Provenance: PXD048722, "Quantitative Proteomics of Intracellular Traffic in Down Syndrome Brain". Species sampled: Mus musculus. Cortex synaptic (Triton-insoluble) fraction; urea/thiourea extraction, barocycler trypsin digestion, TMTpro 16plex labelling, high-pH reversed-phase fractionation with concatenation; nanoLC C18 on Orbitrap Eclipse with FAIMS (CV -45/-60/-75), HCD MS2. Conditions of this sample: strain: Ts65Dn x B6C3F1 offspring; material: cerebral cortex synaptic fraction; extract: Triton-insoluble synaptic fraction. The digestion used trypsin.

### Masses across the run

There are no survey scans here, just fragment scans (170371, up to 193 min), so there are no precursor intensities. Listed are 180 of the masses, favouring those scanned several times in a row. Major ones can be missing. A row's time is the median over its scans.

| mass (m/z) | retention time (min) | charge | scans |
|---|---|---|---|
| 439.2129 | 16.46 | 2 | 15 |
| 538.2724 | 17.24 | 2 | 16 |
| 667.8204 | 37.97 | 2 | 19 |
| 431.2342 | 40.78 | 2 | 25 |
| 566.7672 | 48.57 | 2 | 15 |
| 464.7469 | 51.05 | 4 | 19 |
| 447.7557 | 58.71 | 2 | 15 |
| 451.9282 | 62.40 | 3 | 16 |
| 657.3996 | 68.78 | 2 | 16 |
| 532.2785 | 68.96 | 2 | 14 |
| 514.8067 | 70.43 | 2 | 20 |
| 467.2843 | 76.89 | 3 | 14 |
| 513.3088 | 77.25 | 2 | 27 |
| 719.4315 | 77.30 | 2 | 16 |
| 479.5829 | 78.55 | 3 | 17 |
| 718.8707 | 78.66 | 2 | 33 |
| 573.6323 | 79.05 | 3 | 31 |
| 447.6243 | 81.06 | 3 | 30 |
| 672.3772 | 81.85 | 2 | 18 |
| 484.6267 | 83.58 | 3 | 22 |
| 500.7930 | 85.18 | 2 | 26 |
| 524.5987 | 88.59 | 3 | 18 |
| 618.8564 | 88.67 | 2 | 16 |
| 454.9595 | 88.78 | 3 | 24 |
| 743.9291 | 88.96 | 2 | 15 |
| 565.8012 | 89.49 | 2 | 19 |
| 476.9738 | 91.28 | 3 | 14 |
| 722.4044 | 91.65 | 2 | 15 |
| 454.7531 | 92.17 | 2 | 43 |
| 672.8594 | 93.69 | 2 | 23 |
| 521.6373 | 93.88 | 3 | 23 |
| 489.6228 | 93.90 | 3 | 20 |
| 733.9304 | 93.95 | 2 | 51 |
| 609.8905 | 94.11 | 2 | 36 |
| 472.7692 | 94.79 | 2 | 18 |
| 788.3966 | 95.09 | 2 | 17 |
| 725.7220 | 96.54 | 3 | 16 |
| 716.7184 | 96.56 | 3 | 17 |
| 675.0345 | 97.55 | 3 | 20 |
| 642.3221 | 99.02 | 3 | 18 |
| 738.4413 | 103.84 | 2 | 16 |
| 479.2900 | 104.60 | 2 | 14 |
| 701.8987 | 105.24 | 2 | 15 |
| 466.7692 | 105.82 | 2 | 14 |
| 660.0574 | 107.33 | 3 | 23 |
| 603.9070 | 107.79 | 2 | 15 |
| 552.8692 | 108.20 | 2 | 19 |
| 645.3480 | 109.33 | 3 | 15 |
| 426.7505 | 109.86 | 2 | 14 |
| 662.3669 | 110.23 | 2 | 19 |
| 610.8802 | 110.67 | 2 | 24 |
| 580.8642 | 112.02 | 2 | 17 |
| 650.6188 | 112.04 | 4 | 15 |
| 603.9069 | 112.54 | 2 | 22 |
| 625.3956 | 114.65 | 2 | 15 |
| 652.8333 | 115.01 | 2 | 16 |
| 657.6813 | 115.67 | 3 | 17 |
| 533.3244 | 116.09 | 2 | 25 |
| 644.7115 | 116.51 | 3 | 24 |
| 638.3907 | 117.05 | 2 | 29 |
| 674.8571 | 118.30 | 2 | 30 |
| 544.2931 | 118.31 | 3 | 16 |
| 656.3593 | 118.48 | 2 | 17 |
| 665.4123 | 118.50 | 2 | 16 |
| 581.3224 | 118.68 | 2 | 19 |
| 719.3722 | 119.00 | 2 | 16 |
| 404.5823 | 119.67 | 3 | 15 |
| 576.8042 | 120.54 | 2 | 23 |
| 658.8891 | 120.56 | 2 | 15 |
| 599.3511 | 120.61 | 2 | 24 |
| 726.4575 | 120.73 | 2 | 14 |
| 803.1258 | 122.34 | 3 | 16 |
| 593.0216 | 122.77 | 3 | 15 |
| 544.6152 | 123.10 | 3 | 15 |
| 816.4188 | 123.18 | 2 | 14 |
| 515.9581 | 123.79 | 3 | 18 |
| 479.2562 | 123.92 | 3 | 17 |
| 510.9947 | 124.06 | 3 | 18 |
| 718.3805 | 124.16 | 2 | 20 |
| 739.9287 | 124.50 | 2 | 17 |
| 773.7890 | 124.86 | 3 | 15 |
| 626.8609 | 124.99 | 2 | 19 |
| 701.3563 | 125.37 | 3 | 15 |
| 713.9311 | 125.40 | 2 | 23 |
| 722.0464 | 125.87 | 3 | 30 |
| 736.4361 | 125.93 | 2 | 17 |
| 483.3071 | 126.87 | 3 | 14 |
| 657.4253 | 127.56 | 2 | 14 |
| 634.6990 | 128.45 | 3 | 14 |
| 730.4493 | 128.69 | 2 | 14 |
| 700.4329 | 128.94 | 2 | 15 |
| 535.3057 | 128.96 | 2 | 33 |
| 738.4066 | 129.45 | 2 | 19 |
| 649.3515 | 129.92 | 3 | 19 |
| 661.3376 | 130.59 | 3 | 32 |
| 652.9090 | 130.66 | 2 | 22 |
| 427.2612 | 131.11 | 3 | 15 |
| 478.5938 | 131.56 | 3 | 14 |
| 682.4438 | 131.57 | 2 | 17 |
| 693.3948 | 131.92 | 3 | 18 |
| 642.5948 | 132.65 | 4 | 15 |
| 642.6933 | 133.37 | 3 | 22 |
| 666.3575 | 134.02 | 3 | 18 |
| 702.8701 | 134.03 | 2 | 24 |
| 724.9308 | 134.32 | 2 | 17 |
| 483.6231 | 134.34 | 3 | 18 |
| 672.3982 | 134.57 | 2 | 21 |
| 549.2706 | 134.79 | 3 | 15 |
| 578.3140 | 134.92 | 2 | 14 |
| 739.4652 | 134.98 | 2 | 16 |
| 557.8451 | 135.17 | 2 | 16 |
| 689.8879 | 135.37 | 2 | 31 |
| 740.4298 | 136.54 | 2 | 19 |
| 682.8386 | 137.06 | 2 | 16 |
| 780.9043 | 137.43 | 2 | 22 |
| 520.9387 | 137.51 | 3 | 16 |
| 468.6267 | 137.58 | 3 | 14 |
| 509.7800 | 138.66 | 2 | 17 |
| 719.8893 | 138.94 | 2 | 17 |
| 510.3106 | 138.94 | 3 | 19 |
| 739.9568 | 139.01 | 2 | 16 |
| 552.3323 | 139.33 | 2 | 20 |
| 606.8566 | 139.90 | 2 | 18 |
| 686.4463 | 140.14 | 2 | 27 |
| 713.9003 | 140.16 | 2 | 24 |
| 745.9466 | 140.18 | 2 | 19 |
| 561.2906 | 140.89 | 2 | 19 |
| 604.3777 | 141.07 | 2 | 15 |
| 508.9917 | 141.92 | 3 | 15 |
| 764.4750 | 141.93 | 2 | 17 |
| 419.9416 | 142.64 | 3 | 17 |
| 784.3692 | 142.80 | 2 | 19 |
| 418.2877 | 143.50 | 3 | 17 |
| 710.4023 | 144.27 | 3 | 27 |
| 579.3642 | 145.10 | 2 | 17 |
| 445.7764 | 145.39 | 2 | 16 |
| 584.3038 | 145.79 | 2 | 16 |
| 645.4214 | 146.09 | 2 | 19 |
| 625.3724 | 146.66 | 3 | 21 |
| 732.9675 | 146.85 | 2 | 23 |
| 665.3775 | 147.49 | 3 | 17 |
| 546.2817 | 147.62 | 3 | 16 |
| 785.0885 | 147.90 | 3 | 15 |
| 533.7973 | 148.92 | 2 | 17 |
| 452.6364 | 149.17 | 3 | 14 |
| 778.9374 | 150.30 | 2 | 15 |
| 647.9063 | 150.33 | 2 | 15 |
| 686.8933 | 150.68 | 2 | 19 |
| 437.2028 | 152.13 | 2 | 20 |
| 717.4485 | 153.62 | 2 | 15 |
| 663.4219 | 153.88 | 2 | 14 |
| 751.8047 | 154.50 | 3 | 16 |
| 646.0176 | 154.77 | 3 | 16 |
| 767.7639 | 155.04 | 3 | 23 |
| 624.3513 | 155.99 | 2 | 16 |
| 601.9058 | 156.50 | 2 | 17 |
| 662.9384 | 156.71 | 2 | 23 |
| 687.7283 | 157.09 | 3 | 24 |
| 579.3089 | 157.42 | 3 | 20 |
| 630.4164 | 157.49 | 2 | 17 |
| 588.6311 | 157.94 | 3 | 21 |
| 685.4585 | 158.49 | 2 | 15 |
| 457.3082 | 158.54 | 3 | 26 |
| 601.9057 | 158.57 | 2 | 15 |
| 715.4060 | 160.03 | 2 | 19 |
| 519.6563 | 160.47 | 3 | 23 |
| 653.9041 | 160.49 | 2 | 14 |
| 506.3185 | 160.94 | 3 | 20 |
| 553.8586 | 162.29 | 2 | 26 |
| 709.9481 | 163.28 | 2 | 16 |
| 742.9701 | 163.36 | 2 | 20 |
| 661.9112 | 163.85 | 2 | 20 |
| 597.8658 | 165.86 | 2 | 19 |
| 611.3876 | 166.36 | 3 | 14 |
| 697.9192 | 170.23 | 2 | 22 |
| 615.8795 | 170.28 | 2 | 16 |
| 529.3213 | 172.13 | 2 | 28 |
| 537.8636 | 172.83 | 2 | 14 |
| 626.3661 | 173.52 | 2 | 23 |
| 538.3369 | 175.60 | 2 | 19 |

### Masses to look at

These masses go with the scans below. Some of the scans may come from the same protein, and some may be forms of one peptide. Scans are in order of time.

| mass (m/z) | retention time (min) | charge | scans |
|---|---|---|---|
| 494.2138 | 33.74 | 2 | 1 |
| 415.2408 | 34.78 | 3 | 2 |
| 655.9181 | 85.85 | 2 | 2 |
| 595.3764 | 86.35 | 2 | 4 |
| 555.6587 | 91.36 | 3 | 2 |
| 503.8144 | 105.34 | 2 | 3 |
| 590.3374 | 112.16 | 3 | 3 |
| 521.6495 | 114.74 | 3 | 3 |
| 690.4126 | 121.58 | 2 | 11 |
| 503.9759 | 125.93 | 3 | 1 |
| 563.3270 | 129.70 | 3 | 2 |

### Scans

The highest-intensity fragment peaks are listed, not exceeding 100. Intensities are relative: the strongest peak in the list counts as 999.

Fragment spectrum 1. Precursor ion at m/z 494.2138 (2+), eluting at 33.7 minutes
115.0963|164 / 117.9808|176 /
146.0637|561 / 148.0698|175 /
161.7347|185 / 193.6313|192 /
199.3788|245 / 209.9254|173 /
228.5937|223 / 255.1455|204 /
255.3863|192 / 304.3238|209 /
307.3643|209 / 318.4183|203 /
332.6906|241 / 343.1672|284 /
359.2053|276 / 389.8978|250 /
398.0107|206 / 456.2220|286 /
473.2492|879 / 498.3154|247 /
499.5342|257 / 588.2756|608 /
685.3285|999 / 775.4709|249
Ions assigned:
146.0637 → a1
255.1455 → y2-NH3
343.1672 → y6^2
359.2053 → y3
456.2220 → y4-NH3
473.2492 → y4
588.2756 → y5
685.3285 → y6
Possible peptides: {"[+42.0106]-MEPDNSPR": "98%"}
Protein: Protein phosphatase 1 regulatory subunit 1A (Ppp1r1a, Q9ERT9)

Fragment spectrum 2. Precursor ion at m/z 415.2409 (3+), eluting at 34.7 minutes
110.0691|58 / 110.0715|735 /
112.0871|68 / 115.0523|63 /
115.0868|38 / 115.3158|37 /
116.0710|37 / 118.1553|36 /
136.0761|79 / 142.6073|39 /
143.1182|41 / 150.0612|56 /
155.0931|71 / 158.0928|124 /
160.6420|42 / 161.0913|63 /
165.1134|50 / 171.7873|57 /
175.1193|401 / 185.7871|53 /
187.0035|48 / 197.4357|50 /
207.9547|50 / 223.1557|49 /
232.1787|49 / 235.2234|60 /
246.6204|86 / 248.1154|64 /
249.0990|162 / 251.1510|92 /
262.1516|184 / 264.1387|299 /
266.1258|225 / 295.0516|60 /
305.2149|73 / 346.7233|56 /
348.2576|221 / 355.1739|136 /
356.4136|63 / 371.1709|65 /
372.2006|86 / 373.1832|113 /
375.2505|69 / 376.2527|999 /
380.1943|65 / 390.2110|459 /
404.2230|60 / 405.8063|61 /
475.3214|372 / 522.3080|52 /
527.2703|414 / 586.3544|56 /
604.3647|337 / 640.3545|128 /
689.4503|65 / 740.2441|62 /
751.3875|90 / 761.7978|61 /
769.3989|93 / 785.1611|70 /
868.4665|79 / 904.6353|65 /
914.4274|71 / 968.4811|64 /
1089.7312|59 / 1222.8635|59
Ions assigned:
110.0715 → imm H
112.0871 → imm R-NH3
158.0928 → y1-NH3
175.1193 → y1
223.1557 → int(LH-CO)
251.1510 → int(LH)
262.1516 → y2
264.1387 → y4^2
266.1258 → int(HQ)
305.2149 → tag ion
348.2576 → a1
372.2006 → y3-H2O
373.1832 → y3-NH3
376.2527 → b1
380.1943 → int(ELH)
390.2110 → y3
475.3214 → b2
527.2703 → y4
586.3544 → b3-H2O
604.3647 → b3
640.3545 → y5
751.3875 → y6-H2O
769.3989 → y6
868.4665 → y7
Possible peptides: {"[+304.2071]-AVELHQSR": "99%"}
Protein: Constitutive coactivator of PPAR-gamma-like protein 2 (Fam120c, Q8C3F2)

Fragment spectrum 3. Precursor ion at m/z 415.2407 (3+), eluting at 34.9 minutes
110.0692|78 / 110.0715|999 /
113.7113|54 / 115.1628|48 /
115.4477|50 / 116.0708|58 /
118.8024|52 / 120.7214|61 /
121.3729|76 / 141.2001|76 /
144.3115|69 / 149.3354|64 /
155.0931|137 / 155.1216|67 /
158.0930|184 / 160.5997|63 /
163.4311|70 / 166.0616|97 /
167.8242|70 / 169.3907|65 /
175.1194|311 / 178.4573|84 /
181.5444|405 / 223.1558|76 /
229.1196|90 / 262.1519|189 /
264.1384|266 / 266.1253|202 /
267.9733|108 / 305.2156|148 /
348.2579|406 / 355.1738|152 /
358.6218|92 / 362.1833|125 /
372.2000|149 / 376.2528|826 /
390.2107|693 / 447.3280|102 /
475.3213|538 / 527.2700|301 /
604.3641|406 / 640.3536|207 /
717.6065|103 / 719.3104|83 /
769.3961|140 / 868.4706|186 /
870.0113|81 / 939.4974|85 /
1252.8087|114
The same precursor as scan 2 and at about the same time. Shared peaks include that scan's y1, y2, y3, y4, y4^2, y5, y6 and y7.
Ions assigned:
110.0715 → imm H
158.0930 → y1-NH3
175.1194 → y1
229.1196 → int(VE)
262.1519 → y2
264.1384 → y4^2
266.1253 → int(HQ)
305.2156 → tag ion
348.2579 → a1
372.2000 → y3-H2O
376.2528 → b1
390.2107 → y3
447.3280 → a2
475.3213 → b2
527.2700 → y4
604.3641 → b3
640.3536 → y5
769.3961 → y6
868.4706 → y7
Possible peptides: {"[+304.2071]-AVELHQSR": "99%"}
Protein: Constitutive coactivator of PPAR-gamma-like protein 2 (Fam120c, Q8C3F2)

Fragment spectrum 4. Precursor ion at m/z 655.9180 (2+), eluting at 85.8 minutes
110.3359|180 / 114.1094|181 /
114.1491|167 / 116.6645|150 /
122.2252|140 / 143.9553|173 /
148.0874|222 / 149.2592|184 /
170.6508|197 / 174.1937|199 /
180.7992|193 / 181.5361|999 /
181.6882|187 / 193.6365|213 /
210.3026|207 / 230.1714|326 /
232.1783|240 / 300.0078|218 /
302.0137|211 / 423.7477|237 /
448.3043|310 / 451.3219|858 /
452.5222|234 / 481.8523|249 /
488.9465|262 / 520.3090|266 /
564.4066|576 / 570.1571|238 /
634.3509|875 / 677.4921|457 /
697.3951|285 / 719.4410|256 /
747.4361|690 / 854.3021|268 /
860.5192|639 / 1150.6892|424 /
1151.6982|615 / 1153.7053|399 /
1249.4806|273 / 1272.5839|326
Ions assigned:
451.3219 → y1
520.3090 → b3
564.4066 → y2
634.3509 → b4
677.4921 → y3
719.4410 → a5
747.4361 → b5
860.5192 → b6
Possible peptides: {"[+304.2071]-GGTNIIK[+304.2071]": "85%"}
Protein: Casein kinase II subunit alpha' (Csnk2a2, O54833)

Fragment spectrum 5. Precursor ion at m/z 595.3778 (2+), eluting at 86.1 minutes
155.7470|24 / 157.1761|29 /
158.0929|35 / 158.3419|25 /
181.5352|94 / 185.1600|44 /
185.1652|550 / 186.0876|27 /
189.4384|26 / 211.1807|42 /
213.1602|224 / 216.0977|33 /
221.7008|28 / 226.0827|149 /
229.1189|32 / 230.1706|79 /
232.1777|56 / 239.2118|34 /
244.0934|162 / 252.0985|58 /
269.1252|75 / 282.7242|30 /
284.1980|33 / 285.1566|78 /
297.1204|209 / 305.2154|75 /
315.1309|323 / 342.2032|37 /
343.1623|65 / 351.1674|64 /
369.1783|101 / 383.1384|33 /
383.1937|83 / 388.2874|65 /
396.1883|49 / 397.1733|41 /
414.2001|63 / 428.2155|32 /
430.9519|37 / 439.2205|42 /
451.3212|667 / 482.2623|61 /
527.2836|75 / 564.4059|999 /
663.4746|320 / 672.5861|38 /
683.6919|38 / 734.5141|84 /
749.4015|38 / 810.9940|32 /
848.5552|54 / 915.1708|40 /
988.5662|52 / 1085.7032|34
Ions assigned:
158.0929 → int(NA-CO)
185.1652 → a2
186.0876 → int(NA)
213.1602 → b2
216.0977 → int(EN-CO)
226.0827 → int(EN-H2O)
229.1189 → int(VE)
244.0934 → int(EN)
284.1980 → int(AVL)
285.1566 → int(NAV)
297.1204 → int(ENA-H2O)
305.2154 → tag ion
315.1309 → int(ENA)
342.2032 → b3
343.1623 → int(VEN)
414.2001 → int(VENA)
439.2205 → b4-NH3
451.3212 → y1
527.2836 → b5
564.4059 → y2
663.4746 → y3
734.5141 → y4
848.5552 → y5
Possible peptides: {"LVENAVLK[+304.2071]": "99%"}
Protein: A-kinase anchor protein 7 isoform alpha (Akap7, O55074)

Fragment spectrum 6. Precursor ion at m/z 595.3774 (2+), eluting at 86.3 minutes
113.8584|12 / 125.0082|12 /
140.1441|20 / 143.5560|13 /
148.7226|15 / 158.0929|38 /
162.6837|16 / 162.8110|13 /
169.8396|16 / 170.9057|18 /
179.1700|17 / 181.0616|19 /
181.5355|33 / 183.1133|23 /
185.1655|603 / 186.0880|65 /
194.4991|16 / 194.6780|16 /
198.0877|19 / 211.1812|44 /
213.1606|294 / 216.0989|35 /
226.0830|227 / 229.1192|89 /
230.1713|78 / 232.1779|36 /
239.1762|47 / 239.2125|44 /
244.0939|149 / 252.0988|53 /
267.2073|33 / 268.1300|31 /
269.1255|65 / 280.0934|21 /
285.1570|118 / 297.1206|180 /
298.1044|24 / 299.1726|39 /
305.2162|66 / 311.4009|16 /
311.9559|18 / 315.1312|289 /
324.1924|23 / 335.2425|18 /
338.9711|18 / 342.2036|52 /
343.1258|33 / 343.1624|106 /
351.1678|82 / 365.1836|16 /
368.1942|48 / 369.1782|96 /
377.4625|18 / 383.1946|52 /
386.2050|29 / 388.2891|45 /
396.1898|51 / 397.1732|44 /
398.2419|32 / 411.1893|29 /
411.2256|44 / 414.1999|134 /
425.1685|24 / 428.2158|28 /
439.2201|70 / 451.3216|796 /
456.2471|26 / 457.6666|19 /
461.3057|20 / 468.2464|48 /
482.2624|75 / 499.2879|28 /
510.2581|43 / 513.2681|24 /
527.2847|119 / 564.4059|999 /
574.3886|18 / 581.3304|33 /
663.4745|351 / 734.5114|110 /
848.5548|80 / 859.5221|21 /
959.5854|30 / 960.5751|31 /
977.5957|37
The same precursor as scan 5 and at about the same time. Shared peaks include that scan's b2, b3, b5, y1, y2, y3, y4 and y5.
Ions assigned:
158.0929 → int(NA-CO)
185.1655 → a2
186.0880 → int(NA)
213.1606 → b2
216.0989 → int(EN-CO)
226.0830 → int(EN-H2O)
229.1192 → int(VE)
244.0939 → int(EN)
285.1570 → int(NAV)
297.1206 → int(ENA-H2O)
305.2162 → tag ion
315.1312 → int(ENA)
324.1924 → b3-H2O
342.2036 → b3
343.1624 → int(VEN)
398.2419 → int(NAVL)
414.1999 → int(VENA)
439.2201 → b4-NH3
451.3216 → y1
456.2471 → b4
499.2879 → a5
510.2581 → b5-NH3
527.2847 → b5
564.4059 → y2
663.4745 → y3
734.5114 → y4
848.5548 → y5
959.5854 → y6-H2O
960.5751 → y6-NH3
977.5957 → y6
Possible peptides: {"LVENAVLK[+304.2071]": "99%"}
Protein: A-kinase anchor protein 7 isoform alpha (Akap7, O55074)

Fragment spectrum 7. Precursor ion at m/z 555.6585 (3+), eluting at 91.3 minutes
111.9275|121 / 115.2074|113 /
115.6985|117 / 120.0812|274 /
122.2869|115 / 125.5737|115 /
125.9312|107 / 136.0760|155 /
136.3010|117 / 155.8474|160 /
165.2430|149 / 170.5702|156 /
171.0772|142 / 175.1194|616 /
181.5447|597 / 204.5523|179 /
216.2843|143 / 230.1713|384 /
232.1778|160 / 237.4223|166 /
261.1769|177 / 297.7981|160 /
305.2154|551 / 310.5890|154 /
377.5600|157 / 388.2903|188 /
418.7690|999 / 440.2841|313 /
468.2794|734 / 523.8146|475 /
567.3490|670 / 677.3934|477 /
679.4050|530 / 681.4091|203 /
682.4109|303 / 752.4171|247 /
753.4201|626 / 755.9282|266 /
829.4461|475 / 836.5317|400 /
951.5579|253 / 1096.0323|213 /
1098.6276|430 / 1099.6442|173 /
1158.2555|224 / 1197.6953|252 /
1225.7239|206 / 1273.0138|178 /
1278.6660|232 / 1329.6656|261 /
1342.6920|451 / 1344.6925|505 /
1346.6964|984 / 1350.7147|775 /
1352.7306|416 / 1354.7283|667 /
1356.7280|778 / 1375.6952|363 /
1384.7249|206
Ions assigned:
120.0812 → imm F
136.0760 → imm Y
175.1194 → y1
305.2154 → tag ion
418.7690 → y4^2
440.2841 → a1
468.2794 → b1
567.3490 → b2
829.4461 → b4
836.5317 → y4
951.5579 → y5
1098.6276 → y6
1197.6953 → y7
Possible peptides: {"[+304.2071]-YVFDTQK[+304.2071]R": "99%"}
Protein: Selenocysteine-specific elongation factor (Eefsec, Q9JHW4)

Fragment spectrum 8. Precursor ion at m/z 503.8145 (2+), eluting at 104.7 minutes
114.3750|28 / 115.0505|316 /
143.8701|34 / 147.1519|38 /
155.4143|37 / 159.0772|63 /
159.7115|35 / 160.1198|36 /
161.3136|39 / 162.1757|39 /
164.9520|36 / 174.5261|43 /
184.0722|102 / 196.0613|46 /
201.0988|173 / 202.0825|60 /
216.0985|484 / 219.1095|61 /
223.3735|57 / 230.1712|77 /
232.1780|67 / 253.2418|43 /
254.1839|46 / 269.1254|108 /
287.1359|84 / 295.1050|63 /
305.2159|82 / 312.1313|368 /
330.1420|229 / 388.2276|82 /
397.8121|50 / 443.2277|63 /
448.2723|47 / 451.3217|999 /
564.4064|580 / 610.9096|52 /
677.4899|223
Against scan 4, the neutral mass is about 304.21 Da lighter. Shared peaks include scan 4's y1, y2 and y3. Moved by the same mass: that scan's b3 to 216.0985, b4 to 330.1420, b5 to 443.2277.
Ions assigned:
115.0505 → b2
159.0772 → int(GT)
216.0985 → b3
305.2159 → tag ion
312.1313 → b4-H2O
330.1420 → b4
443.2277 → b5
451.3217 → y1
564.4064 → y2
677.4899 → y3
Possible peptides: {"GGTNIIK[+304.2071]": "95%"}
Protein: Casein kinase II subunit alpha' (Csnk2a2, O54833)

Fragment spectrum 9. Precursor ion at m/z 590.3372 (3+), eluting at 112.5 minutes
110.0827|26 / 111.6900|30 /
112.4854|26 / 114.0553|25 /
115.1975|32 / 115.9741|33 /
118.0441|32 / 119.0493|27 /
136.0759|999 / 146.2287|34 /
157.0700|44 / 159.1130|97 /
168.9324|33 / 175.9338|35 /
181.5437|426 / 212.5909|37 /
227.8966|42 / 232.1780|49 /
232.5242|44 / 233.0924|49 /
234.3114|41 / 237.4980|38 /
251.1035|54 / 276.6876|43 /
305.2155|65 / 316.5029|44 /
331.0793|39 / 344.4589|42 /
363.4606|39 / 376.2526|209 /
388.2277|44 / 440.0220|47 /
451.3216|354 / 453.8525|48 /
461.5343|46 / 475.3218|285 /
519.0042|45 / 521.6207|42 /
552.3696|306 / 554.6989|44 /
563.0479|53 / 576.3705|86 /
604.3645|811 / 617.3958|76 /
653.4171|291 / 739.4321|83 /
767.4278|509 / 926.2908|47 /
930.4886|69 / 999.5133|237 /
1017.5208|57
Ions assigned:
136.0759 → imm Y
233.0924 → int(YS-H2O)
251.1035 → int(YS)
276.6876 → y2^2
305.2155 → tag ion
376.2526 → b1
451.3216 → y1
475.3218 → b2
552.3696 → y2
576.3705 → a3
604.3645 → b3
653.4171 → y3
739.4321 → a4
767.4278 → b4
930.4886 → b5
999.5133 → b6-H2O
1017.5208 → b6
Possible peptides: {"[+304.2071]-AVEYYSVTTK[+304.2071]": "99%"}
Protein: Constitutive coactivator of PPAR-gamma-like protein 2 (Fam120c, Q8C3F2)

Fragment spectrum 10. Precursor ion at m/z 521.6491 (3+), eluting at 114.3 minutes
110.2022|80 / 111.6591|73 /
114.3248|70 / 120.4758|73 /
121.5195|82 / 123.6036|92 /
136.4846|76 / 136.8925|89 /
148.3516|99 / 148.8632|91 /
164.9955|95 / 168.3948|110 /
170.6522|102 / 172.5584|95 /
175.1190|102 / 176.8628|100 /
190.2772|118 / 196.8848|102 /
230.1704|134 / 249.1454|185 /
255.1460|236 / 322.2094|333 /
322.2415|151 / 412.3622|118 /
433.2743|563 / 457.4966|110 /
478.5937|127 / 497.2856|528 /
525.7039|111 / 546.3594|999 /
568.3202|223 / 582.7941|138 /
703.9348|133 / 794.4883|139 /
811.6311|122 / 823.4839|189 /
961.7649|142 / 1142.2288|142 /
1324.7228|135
Ions assigned:
175.1190 → y1
249.1454 → y5^2
255.1460 → y2-NH3
433.2743 → b1
497.2856 → y5
546.3594 → b2
568.3202 → y6
823.4839 → y9
Possible peptides: {"[+304.2071]-QLPPAALAPGAPR": "99%"}
Protein: Constitutive coactivator of PPAR-gamma-like protein 2 (Fam120c, Q8C3F2)

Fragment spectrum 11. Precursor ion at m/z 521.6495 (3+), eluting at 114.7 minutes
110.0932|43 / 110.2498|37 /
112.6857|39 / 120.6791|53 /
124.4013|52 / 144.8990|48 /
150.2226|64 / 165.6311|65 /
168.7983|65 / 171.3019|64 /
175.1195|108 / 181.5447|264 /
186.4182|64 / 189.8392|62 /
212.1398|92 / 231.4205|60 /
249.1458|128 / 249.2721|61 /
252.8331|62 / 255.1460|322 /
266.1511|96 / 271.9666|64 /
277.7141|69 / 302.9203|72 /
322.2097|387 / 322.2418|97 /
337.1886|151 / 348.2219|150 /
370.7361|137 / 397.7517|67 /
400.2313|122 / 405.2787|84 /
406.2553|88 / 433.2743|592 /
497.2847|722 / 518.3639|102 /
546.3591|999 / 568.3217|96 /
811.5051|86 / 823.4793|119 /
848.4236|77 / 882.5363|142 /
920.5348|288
The same precursor as scan 10 and at about the same time. Shared peaks include that scan's b1, b2, y1, y5, y5^2, y6 and y9.
Ions assigned:
175.1195 → y1
249.1458 → y5^2
255.1460 → y2-NH3
266.1511 → int(PPA)
337.1886 → int(PPAA)
400.2313 → y4
405.2787 → a1
433.2743 → b1
497.2847 → y5
518.3639 → a2
546.3591 → b2
568.3217 → y6
811.5051 → b5
823.4793 → y9
882.5363 → b6
920.5348 → y10
Possible peptides: {"[+304.2071]-QLPPAALAPGAPR": "99%"}
Protein: Constitutive coactivator of PPAR-gamma-like protein 2 (Fam120c, Q8C3F2)

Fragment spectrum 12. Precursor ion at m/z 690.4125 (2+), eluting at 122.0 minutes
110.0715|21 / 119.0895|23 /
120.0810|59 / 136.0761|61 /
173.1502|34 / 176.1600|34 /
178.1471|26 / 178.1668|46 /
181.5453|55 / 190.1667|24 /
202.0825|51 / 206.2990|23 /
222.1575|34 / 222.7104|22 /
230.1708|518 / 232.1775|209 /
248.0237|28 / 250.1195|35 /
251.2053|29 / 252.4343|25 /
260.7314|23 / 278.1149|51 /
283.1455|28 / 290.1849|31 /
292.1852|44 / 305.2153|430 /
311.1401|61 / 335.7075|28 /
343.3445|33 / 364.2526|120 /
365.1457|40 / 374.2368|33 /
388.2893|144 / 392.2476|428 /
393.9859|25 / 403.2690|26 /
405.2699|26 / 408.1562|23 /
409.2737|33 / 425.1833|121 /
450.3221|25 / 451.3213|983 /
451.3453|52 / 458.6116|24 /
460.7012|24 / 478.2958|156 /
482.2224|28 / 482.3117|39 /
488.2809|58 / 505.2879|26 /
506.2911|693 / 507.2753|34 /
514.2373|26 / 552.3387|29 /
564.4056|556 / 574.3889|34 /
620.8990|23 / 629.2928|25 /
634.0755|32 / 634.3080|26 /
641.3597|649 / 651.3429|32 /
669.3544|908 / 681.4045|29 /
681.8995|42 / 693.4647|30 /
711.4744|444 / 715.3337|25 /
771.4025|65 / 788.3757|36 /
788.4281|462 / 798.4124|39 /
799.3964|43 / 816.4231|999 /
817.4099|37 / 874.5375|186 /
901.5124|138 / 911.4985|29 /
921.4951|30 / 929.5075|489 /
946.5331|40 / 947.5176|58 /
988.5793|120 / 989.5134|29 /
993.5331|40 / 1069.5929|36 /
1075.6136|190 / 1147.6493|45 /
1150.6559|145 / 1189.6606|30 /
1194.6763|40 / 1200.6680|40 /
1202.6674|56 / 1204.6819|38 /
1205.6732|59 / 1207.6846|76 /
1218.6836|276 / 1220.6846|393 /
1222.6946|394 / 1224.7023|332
Ions assigned: none made
Possible peptides: unassigned

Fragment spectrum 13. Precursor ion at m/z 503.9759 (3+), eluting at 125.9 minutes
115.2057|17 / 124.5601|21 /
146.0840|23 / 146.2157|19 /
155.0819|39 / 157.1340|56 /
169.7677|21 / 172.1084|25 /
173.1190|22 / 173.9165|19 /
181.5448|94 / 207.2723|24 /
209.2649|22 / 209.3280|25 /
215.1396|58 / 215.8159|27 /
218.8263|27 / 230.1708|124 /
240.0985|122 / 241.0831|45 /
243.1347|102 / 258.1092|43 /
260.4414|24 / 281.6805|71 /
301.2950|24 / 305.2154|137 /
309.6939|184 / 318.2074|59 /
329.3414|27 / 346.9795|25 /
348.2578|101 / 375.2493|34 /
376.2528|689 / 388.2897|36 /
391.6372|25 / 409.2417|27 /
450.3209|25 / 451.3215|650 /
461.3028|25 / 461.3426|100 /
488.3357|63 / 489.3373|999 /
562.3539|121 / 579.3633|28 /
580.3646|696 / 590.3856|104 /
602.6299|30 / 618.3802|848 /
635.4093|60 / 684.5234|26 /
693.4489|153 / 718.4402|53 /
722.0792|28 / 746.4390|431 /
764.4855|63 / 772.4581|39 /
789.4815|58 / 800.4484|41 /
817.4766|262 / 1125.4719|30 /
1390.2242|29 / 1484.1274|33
Ions assigned:
215.1396 → int(LE-CO)
240.0985 → int(EQ-H2O)
243.1347 → int(LE)
258.1092 → int(EQ)
281.6805 → y2-H2O^2
305.2154 → tag ion
348.2578 → a1
376.2528 → b1
451.3215 → y1
461.3426 → a2
489.3373 → b2
562.3539 → y2-H2O
580.3646 → y2
590.3856 → a3
618.3802 → b3
693.4489 → y3
718.4402 → a4
746.4390 → b4
764.4855 → y4
789.4815 → a5
800.4484 → b5-NH3
817.4766 → b5
Possible peptides: {"[+304.2071]-ALEQALEK[+304.2071]": "99%"}
Protein: Aminopeptidase N (Anpep, P97449)

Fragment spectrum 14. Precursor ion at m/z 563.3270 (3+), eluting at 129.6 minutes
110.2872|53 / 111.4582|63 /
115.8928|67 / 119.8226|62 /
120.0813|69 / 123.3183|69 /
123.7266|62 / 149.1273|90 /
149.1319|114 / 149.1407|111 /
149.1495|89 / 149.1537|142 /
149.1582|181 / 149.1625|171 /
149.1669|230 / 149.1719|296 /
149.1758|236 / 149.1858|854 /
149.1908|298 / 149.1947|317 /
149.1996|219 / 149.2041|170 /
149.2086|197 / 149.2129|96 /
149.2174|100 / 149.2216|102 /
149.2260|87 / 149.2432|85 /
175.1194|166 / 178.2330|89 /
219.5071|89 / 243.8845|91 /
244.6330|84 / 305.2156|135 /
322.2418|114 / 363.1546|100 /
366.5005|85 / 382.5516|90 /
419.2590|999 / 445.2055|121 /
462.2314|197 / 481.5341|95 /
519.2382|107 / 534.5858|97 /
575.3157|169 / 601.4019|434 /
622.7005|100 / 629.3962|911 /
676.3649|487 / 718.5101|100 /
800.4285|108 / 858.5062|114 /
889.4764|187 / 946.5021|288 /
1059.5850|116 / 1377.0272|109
Ions assigned:
175.1194 → y1
305.2156 → tag ion
419.2590 → b2
445.2055 → y4-NH3
462.2314 → y4
575.3157 → y5
601.4019 → a4
629.3962 → b4
676.3649 → y6
889.4764 → y8
946.5021 → y9
1059.5850 → y10
Possible peptides: {"[+304.2071]-GGPILGNVTISAER": "99%"}
Protein: Mitotic-spindle organizing protein 2 (Mzt2, Q9CQ25)

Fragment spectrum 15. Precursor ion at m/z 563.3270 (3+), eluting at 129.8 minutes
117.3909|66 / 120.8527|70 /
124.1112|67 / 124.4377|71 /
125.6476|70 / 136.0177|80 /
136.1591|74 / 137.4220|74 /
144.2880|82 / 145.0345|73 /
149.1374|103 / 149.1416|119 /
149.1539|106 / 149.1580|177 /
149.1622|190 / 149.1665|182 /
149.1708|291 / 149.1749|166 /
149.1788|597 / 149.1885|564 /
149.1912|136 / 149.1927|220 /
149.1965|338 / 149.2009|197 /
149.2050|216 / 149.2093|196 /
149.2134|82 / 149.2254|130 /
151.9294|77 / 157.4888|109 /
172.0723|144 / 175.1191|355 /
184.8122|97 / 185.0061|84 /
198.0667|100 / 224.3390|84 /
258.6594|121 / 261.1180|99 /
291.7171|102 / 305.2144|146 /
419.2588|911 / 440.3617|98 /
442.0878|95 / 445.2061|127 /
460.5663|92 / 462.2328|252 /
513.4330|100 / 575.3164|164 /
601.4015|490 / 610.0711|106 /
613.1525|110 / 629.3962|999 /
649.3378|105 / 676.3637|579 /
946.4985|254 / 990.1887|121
Same precursor as scan 14 and at about the same time. Shared peaks include that scan's b2, b4, y1, y4, y5, y6 and y9.
Ions assigned:
175.1191 → y1
305.2144 → tag ion
419.2588 → b2
445.2061 → y4-NH3
462.2328 → y4
575.3164 → y5
601.4015 → a4
629.3962 → b4
676.3637 → y6
946.4985 → y9
Possible peptides: {"[+304.2071]-GGPILGNVTISAER": "99%"}
Protein: Mitotic-spindle organizing protein 2 (Mzt2, Q9CQ25)

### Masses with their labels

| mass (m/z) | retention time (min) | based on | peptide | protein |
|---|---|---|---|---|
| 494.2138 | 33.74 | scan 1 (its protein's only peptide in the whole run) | [+42.0106]-MEPDNSPR | Ppp1r1a (rests on one peptide) |
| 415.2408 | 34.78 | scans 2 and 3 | [+304.2071]-AVELHQSR | Fam120c |
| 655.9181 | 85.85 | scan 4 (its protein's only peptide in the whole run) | [+304.2071]-GGTNIIK[+304.2071] | Csnk2a2 (rests on one peptide) |
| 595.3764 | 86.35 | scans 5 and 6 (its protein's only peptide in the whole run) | LVENAVLK[+304.2071] | Akap7 (rests on one peptide) |
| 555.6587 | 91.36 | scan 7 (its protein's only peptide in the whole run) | [+304.2071]-YVFDTQK[+304.2071]R | Eefsec (rests on one peptide) |
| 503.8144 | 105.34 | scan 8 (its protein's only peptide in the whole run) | GGTNIIK[+304.2071] | Csnk2a2 (rests on one peptide) |
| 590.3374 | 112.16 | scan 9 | [+304.2071]-AVEYYSVTTK[+304.2071] | Fam120c |
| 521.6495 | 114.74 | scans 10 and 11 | [+304.2071]-QLPPAALAPGAPR | Fam120c |
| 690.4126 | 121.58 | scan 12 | no label | - |
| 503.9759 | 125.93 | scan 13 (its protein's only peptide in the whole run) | [+304.2071]-ALEQALEK[+304.2071] | Anpep (rests on one peptide) |
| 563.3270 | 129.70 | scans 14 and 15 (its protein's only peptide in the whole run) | [+304.2071]-GGPILGNVTISAER | Mzt2 (rests on one peptide) |

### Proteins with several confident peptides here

- Scans 2, 3, 9, 10 and 11: 3 peptides of Constitutive coactivator of PPAR-gamma-like protein 2 (Fam120c, Q8C3F2). These scans cover residues 42-54, 395-404 and 1016-1023 of its 1091 residues.